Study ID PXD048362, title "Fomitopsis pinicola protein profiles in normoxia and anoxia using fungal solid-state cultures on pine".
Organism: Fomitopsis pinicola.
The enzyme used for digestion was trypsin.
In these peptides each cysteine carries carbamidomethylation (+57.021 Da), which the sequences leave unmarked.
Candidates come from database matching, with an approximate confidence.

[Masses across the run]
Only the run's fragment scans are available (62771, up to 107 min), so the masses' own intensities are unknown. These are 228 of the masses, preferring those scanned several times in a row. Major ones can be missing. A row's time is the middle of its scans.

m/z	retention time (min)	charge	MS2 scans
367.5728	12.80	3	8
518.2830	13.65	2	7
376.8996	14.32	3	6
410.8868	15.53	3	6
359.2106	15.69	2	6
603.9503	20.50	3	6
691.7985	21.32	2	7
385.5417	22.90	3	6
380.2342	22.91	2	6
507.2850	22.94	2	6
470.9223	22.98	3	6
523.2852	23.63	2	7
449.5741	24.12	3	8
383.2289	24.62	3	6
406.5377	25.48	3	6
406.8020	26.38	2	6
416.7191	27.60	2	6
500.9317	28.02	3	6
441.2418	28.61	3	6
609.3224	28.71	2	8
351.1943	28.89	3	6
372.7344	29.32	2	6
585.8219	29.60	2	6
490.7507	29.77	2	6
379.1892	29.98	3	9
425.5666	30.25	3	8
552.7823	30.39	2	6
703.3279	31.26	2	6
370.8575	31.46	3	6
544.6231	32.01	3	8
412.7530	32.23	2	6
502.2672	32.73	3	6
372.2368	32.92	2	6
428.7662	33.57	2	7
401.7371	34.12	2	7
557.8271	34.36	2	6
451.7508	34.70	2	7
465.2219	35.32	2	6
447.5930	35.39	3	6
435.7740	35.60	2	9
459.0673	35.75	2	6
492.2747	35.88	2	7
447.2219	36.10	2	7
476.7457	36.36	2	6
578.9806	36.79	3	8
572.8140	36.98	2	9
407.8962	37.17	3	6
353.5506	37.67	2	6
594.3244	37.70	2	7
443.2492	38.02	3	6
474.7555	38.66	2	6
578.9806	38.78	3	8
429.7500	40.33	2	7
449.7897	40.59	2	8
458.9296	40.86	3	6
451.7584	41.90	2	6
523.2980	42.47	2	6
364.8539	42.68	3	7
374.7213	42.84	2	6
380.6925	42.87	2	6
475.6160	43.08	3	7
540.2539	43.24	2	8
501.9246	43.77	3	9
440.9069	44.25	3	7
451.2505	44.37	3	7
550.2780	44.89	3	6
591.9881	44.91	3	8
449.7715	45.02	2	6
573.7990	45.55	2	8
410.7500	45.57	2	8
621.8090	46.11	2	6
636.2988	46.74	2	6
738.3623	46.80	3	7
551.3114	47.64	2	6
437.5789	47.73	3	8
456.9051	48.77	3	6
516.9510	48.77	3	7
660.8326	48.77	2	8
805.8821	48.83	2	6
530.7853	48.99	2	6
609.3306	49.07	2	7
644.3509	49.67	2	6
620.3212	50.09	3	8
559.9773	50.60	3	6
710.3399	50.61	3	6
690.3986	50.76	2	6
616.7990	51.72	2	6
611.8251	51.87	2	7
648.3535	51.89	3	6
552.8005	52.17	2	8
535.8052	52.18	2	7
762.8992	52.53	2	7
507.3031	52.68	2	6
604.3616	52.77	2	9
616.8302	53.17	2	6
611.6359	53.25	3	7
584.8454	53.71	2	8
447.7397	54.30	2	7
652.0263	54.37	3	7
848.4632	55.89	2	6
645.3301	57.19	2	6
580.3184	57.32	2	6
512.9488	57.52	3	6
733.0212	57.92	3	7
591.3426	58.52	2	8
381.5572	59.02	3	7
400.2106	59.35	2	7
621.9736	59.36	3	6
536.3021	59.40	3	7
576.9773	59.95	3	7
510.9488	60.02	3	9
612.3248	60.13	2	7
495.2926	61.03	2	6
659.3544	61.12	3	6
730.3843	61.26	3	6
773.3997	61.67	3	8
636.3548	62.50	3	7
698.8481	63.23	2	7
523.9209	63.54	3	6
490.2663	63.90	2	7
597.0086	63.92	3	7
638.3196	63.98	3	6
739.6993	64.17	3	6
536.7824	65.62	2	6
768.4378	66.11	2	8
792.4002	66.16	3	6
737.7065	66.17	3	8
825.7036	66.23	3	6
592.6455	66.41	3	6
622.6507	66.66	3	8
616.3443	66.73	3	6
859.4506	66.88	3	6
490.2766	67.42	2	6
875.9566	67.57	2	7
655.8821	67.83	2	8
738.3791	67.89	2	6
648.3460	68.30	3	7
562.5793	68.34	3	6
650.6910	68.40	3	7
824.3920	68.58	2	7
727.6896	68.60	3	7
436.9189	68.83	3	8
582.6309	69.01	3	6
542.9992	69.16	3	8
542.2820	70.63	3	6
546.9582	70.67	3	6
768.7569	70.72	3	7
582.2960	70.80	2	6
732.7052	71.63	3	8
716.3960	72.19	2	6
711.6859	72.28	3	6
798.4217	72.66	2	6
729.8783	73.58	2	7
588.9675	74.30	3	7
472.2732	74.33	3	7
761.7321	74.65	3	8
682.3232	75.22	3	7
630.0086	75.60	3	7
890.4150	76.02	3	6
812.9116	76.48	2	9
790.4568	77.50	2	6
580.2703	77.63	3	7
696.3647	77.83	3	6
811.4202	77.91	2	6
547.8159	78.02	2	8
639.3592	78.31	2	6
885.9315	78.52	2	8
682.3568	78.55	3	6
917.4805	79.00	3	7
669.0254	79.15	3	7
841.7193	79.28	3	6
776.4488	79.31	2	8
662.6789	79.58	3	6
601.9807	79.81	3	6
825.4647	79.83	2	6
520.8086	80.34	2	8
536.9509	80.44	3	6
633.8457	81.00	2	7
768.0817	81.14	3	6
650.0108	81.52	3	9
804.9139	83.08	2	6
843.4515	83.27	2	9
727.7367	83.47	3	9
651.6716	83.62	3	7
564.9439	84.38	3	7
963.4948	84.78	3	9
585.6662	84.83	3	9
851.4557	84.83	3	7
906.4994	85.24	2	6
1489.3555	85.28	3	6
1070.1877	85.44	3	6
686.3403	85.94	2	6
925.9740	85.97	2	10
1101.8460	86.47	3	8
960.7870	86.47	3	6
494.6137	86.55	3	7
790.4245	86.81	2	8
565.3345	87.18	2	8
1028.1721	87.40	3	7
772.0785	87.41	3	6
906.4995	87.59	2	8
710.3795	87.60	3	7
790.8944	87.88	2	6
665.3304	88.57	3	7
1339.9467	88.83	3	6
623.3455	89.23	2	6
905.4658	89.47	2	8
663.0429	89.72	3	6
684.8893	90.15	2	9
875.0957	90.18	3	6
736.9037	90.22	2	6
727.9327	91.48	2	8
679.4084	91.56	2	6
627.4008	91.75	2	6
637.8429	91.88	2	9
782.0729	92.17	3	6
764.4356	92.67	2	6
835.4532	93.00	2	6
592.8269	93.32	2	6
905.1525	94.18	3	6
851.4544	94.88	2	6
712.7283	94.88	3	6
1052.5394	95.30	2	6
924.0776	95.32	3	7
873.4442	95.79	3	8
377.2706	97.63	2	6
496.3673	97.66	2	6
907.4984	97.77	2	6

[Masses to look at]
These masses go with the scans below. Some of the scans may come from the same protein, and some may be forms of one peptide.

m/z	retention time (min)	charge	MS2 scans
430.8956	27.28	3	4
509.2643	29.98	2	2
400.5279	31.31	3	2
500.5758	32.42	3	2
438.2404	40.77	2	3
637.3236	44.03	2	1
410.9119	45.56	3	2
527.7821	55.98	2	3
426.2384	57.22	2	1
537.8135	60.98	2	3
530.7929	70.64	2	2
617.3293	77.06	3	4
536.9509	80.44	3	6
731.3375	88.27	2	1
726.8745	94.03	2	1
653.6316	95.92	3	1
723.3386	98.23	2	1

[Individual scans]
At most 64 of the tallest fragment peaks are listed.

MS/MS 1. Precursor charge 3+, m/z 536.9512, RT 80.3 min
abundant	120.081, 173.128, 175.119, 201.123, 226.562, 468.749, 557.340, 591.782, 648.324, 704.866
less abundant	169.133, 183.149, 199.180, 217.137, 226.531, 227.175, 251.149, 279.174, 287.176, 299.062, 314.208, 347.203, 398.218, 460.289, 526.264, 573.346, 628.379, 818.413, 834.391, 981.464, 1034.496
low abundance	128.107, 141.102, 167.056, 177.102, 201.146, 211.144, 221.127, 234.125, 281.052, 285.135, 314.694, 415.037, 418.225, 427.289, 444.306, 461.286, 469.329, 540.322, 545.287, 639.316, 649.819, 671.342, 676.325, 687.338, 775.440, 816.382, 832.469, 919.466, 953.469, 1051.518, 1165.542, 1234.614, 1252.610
Putative IDs:
1. SLLLMDTFDEIRR (near certain)
Matched peaks:
120.081	Imm-F
173.128	a2
175.119	y1
199.180	internal LL-CO
201.123	b2
227.175	internal LL
287.176	y4++
314.208	b3
418.225	y6++
427.289	b4
444.306	y3
468.749	y7++
526.264	y8++
540.322	b5-H2O
573.346	y4
591.782	y9++
639.316	y10-H2O++
648.324	y10++
671.342	y5-NH3
704.866	y11++
818.413	y6-NH3
919.466	y7-NH3
1034.496	y8-NH3
1051.518	y8
1165.542	b10
Probably co-isolated: LHFFMTGFAPLTAR, charge 3, m/z 536.95; its peaks: b2 251.149, y3 347.203, b3 398.218, y4 460.289, b4 545.287, y5 557.340, y6 628.379, b5 676.325, y8 832.469, b7 834.391, b8 981.464

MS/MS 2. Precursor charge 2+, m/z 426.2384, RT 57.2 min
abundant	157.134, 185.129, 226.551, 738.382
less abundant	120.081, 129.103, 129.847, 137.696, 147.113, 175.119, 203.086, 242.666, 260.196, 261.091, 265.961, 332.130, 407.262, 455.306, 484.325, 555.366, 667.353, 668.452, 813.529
Putative IDs:
1. IAMEFLK (very likely)
Matched peaks:
120.081	Imm-F
129.103	y1-H2O
147.113	y1
157.134	a2
185.129	b2
203.086	internal AM
260.196	y2
261.091	internal ME
332.130	internal AME
407.262	y3
667.353	y5
738.382	y6

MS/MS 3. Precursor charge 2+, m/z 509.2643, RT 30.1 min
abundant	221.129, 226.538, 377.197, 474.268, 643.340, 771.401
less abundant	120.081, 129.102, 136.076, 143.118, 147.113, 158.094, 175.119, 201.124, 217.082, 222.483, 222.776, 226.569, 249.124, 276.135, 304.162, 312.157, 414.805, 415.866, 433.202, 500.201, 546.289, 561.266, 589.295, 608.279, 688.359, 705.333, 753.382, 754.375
Putative IDs:
1. DTLVDPTTR (near certain)
Matched peaks:
158.094	y1-NH3
175.119	y1
217.082	b2
312.157	b3-H2O
474.268	y4
589.295	y5
688.359	y6

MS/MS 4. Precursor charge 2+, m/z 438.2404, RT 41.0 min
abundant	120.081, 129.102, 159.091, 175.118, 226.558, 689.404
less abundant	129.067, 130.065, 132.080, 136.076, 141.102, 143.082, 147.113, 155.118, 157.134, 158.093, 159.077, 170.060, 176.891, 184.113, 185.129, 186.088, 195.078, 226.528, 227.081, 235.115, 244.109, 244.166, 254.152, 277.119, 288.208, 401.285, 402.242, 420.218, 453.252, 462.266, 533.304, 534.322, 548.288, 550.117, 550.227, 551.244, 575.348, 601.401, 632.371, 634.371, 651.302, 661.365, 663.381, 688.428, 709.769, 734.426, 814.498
Putative IDs:
1. WGVISTGR (near certain)
Matched peaks:
158.093	y1-NH3
159.091	Imm-W
175.118	y1
244.109	b2
420.218	y4
533.304	y5
632.371	y6
689.404	y7

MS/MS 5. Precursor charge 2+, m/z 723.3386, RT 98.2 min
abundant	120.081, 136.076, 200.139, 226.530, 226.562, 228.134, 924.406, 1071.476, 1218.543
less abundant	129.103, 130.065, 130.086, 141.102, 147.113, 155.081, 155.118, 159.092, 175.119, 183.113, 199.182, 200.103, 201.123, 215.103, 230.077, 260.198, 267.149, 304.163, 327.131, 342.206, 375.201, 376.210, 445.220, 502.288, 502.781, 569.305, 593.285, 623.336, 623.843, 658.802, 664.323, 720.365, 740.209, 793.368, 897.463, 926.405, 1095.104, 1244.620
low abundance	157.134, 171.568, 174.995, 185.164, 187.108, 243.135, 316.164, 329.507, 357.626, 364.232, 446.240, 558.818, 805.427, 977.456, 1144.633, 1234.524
Putative IDs:
1. NLFFMEAMWTR (near certain)
Matched peaks:
120.081	Imm-F
159.092	Imm-W
175.119	y1
200.139	a2
228.134	b2
375.201	b3
445.220	y3-NH3
593.285	y4
664.323	y5
793.368	y6
924.406	y7
1071.476	y8
1218.543	y9

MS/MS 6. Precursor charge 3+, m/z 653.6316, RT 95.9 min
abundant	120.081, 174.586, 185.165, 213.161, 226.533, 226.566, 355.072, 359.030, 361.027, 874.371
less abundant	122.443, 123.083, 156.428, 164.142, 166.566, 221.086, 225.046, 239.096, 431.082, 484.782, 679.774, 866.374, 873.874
Putative IDs: unassigned

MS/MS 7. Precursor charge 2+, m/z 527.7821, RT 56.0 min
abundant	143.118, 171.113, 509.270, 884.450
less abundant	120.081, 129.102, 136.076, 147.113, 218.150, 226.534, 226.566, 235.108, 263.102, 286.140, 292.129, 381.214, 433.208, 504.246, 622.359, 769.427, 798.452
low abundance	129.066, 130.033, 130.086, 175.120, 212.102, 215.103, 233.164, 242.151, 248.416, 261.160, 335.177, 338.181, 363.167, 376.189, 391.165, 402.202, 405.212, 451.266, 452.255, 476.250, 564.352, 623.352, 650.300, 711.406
Putative IDs:
1. AVDFIGAYAK (near certain)
Matched peaks:
120.081	Imm-F
129.066	internal GA
129.102	y1-H2O
130.086	y1-NH3
136.076	Imm-Y
143.118	a2
147.113	y1
171.113	b2
215.103	internal VD
218.150	y2
233.164	internal FI-CO
235.108	internal AY
242.151	internal IGA
261.160	internal FI
263.102	internal DF
286.140	b3
292.129	internal GAY
363.167	internal GAYA
376.189	internal DFI
381.214	y3
405.212	a4
433.208	b4
452.255	y4
509.270	y5
622.359	y6
769.427	y7
884.450	y8

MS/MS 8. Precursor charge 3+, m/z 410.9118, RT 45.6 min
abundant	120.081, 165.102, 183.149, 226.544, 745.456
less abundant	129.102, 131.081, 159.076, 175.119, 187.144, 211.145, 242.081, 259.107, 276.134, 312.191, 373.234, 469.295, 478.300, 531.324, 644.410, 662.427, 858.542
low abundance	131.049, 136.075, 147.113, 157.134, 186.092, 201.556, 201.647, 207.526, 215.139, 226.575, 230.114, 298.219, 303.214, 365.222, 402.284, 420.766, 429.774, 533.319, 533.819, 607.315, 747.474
Putative IDs:
1. FQPLTLEVKR (near certain)
Matched peaks:
120.081	Imm-F
175.119	y1
183.149	internal PL-CO
187.144	internal LT-CO
201.647	y3++
211.145	internal PL
215.139	internal LT
259.107	b2-NH3
276.134	b2
303.214	y2
312.191	internal PLT
373.234	y6++
402.284	y3
420.766	y7-H2O++
429.774	y7++
469.295	y8-H2O++
478.300	y8++
531.324	y4
533.319	y9-H2O++
533.819	y9-NH3++
644.410	y5
745.456	y6
858.542	y7

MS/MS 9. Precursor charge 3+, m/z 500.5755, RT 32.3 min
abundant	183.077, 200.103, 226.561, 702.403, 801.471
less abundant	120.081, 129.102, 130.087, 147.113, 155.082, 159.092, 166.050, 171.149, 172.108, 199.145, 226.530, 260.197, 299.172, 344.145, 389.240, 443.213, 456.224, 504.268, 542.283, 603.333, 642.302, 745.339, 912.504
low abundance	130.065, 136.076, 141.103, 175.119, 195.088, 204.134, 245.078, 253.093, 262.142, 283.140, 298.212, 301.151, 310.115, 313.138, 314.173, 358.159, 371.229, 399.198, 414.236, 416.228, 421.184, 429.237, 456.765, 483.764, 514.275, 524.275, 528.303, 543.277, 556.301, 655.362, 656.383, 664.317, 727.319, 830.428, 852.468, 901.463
Putative IDs:
1. DGKLESDLWGHDK (toss-up)
2. DGKIESDLWGHDK (toss-up)
The sequence fits with Ile and with Leu.
Matched peaks, taking the likeliest candidate:
129.102	y1-H2O
130.087	y1-NH3
147.113	y1
159.092	Imm-W
200.103	y3++
262.142	y2
283.140	b3-H2O
301.151	b3
310.115	internal GHD
313.138	y5-NH3++
371.229	internal KLE
399.198	y3
414.236	b4
456.224	y4
543.277	b5
642.302	y5
727.319	b7-H2O
745.339	b7
Probably co-isolated: AQVVVDEIK, charge 2, m/z 500.79; its peaks: y2 260.197, b3 299.172, y3 389.240, y4 504.268, y5 603.333, y6 702.403, y7 801.471

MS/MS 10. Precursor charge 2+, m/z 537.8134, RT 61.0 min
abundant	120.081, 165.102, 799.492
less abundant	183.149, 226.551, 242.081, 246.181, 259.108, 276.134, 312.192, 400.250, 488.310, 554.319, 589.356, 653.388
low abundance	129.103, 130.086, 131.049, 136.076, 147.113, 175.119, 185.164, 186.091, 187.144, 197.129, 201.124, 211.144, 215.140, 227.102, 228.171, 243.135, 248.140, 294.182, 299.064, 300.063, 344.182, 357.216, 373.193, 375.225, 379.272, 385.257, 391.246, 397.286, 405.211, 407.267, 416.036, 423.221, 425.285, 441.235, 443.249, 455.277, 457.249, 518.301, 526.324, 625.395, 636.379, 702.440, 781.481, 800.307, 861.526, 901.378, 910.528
Compared with scan 8, the neutral mass is about 156.10 Da lighter. Recurring here: that scan's b2. Moved by the same mass: scan 8's y2 to 147.113 (y1 here), y3 to 246.181 (y2 here), y4 to 375.225 (y3 here), y5 to 488.310 (y4 here), y6 to 589.356 (y5 here).
Putative IDs:
1. FQPLTLEVK (near certain)
Matched peaks:
120.081	Imm-F
129.103	y1-H2O
130.086	y1-NH3
147.113	y1
183.149	internal PL-CO
187.144	internal LT-CO
197.129	internal LT-H2O
211.144	internal PL
215.140	internal LT
228.171	y2-H2O
243.135	internal LE
246.181	y2
248.140	a2
259.108	b2-NH3
276.134	b2
294.182	internal PLT-H2O
312.192	internal PLT
344.182	internal TLE
357.216	y3-H2O
375.225	y3
391.246	y7-H2O++
400.250	y7++
443.249	internal TLEV
455.277	y8-H2O++
488.310	y4
554.319	internal PLTLE
589.356	y5
653.388	internal PLTLEV
702.440	y6
781.481	y7-H2O
799.492	y7
910.528	y8-NH3

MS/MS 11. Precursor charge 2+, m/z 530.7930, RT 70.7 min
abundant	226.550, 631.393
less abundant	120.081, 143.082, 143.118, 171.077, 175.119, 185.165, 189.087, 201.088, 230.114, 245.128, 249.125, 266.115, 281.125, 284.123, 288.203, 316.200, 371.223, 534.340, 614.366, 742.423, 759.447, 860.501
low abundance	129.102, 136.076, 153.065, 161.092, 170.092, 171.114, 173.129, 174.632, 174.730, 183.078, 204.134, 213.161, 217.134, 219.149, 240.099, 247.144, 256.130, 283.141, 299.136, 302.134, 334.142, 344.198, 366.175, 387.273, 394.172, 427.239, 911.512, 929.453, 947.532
Putative IDs:
1. (ac)-ASTQPFVLR (near certain)
Matched peaks:
120.081	Imm-F
161.092	internal ST-CO
171.077	internal ST-H2O
175.119	y1
183.078	b2-H2O
185.165	internal VL-CO
189.087	internal ST
201.088	b2
213.161	internal VL
217.134	internal PF-CO
219.149	internal FV-CO
230.114	internal TQ
245.128	internal PF
247.144	internal FV
284.123	b3-H2O
288.203	y2
302.134	b3
316.200	y5++
344.198	internal PFV
387.273	y3
534.340	y4
614.366	y5-NH3
631.393	y5
742.423	y6-NH3
759.447	y6
860.501	y7
947.532	y8

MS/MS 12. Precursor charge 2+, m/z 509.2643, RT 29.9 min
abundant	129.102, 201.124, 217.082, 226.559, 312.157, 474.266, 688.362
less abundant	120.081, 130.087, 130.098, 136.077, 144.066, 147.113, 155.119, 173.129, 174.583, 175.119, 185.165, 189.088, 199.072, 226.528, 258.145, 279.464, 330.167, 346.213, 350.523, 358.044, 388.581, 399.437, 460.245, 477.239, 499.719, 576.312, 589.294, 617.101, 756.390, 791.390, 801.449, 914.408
Same precursor as scan 3 and at about the same time. The peaks in common include that scan's b2, y1, y4, y5 and y6.
Putative IDs:
1. DTLVDPTTR (near certain)
Matched peaks:
175.119	y1
189.088	a2
199.072	b2-H2O
217.082	b2
312.157	b3-H2O
330.167	b3
474.266	y4
589.294	y5
688.362	y6
801.449	y7

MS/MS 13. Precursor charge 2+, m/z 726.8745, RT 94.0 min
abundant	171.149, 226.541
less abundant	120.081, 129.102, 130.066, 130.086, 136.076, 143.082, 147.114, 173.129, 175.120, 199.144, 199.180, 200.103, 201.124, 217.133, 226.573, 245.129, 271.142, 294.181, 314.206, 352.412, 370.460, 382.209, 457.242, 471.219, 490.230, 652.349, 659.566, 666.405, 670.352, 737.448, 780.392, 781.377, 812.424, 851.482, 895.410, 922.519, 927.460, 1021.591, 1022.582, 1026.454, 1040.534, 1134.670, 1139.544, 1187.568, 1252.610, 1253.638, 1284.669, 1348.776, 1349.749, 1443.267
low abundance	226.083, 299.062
Compared with scan 1, the neutral mass is about 156.10 Da lighter. The peaks in common include that scan's b2, b3 and y1. Moved by the same mass: scan 1's y8 to 895.410 (y7 here).
Putative IDs:
1. SLLLMDTFDEIR (near certain)
Matched peaks:
120.081	Imm-F
173.129	a2
175.120	y1
201.124	b2
314.206	b3
780.392	y6
895.410	y7
1026.454	y8
1139.544	y9
1252.610	y10
Probably co-isolated: AAGAAQSLVQPFLDNQIYFK, charge 3, m/z 727.72; its peaks: b2 143.082, y1 147.114, b3 200.103, b4 271.142, y2 294.181, y3 457.242, b8 670.352, y7 927.460, y8 1040.534, y10 1284.669

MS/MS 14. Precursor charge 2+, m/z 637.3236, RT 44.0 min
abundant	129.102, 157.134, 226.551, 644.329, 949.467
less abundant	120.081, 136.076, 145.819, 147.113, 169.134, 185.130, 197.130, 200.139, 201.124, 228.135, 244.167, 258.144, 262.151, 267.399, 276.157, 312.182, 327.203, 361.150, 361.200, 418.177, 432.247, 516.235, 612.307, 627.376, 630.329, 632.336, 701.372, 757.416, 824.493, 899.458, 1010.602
Putative IDs:
1. (pyro)-QGGYKLPDGVEK (very likely)
Matched peaks:
129.102	y1-H2O
136.076	Imm-Y
147.113	y1
258.144	y2-H2O
276.157	y2
432.247	y4
630.329	b6
644.329	y6
757.416	y7

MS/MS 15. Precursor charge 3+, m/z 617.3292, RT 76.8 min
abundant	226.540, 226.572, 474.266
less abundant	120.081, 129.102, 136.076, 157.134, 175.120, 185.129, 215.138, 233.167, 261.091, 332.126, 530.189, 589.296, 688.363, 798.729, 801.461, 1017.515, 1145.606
Compared with scan 3, the neutral mass is about 832.45 Da heavier. Recurring here: that scan's y1, y4, y5 and y6.
Putative IDs:
1. IAMEFLKDTLVDPTTR (near certain)
Matched peaks:
120.081	Imm-F
157.134	a2
175.120	y1
185.129	b2
215.138	internal TL
261.091	internal ME
332.126	internal AME
474.266	y4
589.296	y5
688.363	y6
801.461	y7
1017.515	y9
1145.606	y10

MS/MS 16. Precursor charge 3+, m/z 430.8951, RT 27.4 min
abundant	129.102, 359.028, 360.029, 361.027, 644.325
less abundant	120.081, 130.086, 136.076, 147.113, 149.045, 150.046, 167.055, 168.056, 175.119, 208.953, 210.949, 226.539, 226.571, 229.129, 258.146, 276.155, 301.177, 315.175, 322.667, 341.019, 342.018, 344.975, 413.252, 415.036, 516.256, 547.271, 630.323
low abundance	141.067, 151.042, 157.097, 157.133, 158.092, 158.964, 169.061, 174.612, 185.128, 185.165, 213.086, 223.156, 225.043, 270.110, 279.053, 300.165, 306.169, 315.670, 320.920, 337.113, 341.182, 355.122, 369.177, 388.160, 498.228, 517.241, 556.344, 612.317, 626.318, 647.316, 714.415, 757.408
Relative to scan 14, the neutral mass is about 17.03 Da heavier. The peaks in common include scan 14's y1, y2, y6 and y7.
Putative IDs:
1. QGGYKLPDGVEK (very likely)
Matched peaks:
129.102	y1-H2O
130.086	y1-NH3
136.076	Imm-Y
147.113	y1
158.092	a2
169.061	b2-NH3
258.146	y2-H2O
270.110	internal PDG
276.155	y2
315.175	b6-H2O++
322.667	y6++
369.177	internal PDGV
388.160	b4-H2O
516.256	b5-H2O
517.241	b5-NH3
547.271	y5
626.318	y6-H2O
630.323	b6-NH3
644.325	y6
757.408	y7

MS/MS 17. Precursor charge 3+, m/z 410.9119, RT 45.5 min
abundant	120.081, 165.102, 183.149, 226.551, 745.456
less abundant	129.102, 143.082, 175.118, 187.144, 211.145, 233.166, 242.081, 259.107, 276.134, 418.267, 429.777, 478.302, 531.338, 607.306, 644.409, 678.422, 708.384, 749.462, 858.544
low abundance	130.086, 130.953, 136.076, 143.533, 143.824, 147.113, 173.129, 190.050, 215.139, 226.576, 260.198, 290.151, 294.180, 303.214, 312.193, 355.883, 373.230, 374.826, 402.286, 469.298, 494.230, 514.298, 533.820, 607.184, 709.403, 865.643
Same precursor as scan 8 and at about the same time. The peaks in common include that scan's y2, y3, y5, y6, y6++, y7, y7++ and y8++.
Putative IDs:
1. FQPLTLEVKR (near certain)
Matched peaks:
120.081	Imm-F
175.118	y1
183.149	internal PL-CO
187.144	internal LT-CO
211.145	internal PL
215.139	internal LT
259.107	b2-NH3
276.134	b2
294.180	internal PLT-H2O
303.214	y2
312.193	internal PLT
373.230	y6++
402.286	y3
429.777	y7++
469.298	y8-H2O++
478.302	y8++
514.298	y4-NH3
533.820	y9-NH3++
644.409	y5
745.456	y6
858.544	y7

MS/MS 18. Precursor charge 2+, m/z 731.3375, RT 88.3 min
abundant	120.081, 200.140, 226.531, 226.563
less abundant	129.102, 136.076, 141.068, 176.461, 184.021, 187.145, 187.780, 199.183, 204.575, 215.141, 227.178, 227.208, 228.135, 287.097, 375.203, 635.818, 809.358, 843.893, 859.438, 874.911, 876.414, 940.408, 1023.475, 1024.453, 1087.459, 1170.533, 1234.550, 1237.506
Against scan 5, the neutral mass is about 16.00 Da heavier. Recurring here: that scan's b2 and b3. Shifted by that mass: scan 5's y6 to 809.358, y7 to 940.408, y8 to 1087.459, y9 to 1234.550.
Putative IDs:
1. NLFFMEAM(ox)WTR (likely)
2. NLFFM(ox)EAMWTR (long shot)
Localization is not certain.
Matched peaks, taking the likeliest candidate:
120.081	Imm-F
200.140	a2
228.135	b2
375.203	b3
809.358	y6
940.408	y7
1023.475	y8-CH4SO
1087.459	y8
1234.550	y9

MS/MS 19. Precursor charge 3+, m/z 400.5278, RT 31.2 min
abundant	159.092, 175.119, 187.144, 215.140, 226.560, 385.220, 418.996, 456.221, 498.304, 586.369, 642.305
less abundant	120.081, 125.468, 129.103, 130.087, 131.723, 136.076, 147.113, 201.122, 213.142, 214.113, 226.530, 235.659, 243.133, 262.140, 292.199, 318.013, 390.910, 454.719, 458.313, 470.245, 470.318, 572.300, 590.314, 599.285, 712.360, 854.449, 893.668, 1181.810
Putative IDs:
1. LESDLWGHDK (toss-up)
2. IESDLWGHDK (toss-up)
The sequence fits with Ile and with Leu.
Matched peaks, taking the likeliest candidate:
129.103	y1-H2O
130.087	y1-NH3
147.113	y1
159.092	Imm-W
215.140	a2
243.133	b2
262.140	y2
456.221	y4
642.305	y5

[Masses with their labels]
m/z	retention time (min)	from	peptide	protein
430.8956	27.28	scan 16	QGGYKLPDGVEK	D-xylose 1-dehydrogenase (NADP(+), D-xylono-1,5-lactone-forming) (S8E6W1)
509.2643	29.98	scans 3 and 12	DTLVDPTTR	D-xylose 1-dehydrogenase (NADP(+), D-xylono-1,5-lactone-forming) (S8E6W1)
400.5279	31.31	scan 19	LESDLWGHDK (I or L uncertain)	D-xylose 1-dehydrogenase (NADP(+), D-xylono-1,5-lactone-forming) (S8E6W1)
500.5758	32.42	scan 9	DGKLESDLWGHDK (I or L uncertain)	D-xylose 1-dehydrogenase (NADP(+), D-xylono-1,5-lactone-forming) (S8E6W1)
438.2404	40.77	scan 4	WGVISTGR	D-xylose 1-dehydrogenase (NADP(+), D-xylono-1,5-lactone-forming) (S8E6W1)
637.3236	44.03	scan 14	(pyro)-QGGYKLPDGVEK	D-xylose 1-dehydrogenase (NADP(+), D-xylono-1,5-lactone-forming) (S8E6W1)
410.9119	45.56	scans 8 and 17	FQPLTLEVKR	D-xylose 1-dehydrogenase (NADP(+), D-xylono-1,5-lactone-forming) (S8E6W1)
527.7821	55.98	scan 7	AVDFIGAYAK	D-xylose 1-dehydrogenase (NADP(+), D-xylono-1,5-lactone-forming) (S8E6W1)
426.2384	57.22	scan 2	IAMEFLK	D-xylose 1-dehydrogenase (NADP(+), D-xylono-1,5-lactone-forming) (S8E6W1)
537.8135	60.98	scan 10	FQPLTLEVK	D-xylose 1-dehydrogenase (NADP(+), D-xylono-1,5-lactone-forming) (S8E6W1)
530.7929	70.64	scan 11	(ac)-ASTQPFVLR	D-xylose 1-dehydrogenase (NADP(+), D-xylono-1,5-lactone-forming) (S8E6W1)
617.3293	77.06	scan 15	IAMEFLKDTLVDPTTR	D-xylose 1-dehydrogenase (NADP(+), D-xylono-1,5-lactone-forming) (S8E6W1)
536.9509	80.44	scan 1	SLLLMDTFDEIRR	D-xylose 1-dehydrogenase (NADP(+), D-xylono-1,5-lactone-forming) (S8E6W1)
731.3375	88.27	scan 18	NLFFMEAM(ox)WTR (site uncertain)	D-xylose 1-dehydrogenase (NADP(+), D-xylono-1,5-lactone-forming) (S8E6W1)
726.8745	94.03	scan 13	SLLLMDTFDEIR	D-xylose 1-dehydrogenase (NADP(+), D-xylono-1,5-lactone-forming) (S8E6W1)
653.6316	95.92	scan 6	no label	-
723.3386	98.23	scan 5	NLFFMEAMWTR	D-xylose 1-dehydrogenase (NADP(+), D-xylono-1,5-lactone-forming) (S8E6W1)

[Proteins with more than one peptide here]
- Scans 1, 2, 3, 4, 5, 7, 8, 9, 10, 11, 12, 13, 14, 15, 16, 17, 18 and 19: 14 peptides of D-xylose 1-dehydrogenase (NADP(+), D-xylono-1,5-lactone-forming) (FOMPIDRAFT_160703, S8E6W1, Fomitopsis schrenkii). These scans cover residues 2-34, 56-65, 134-154 and 332-369 of its 371 residues.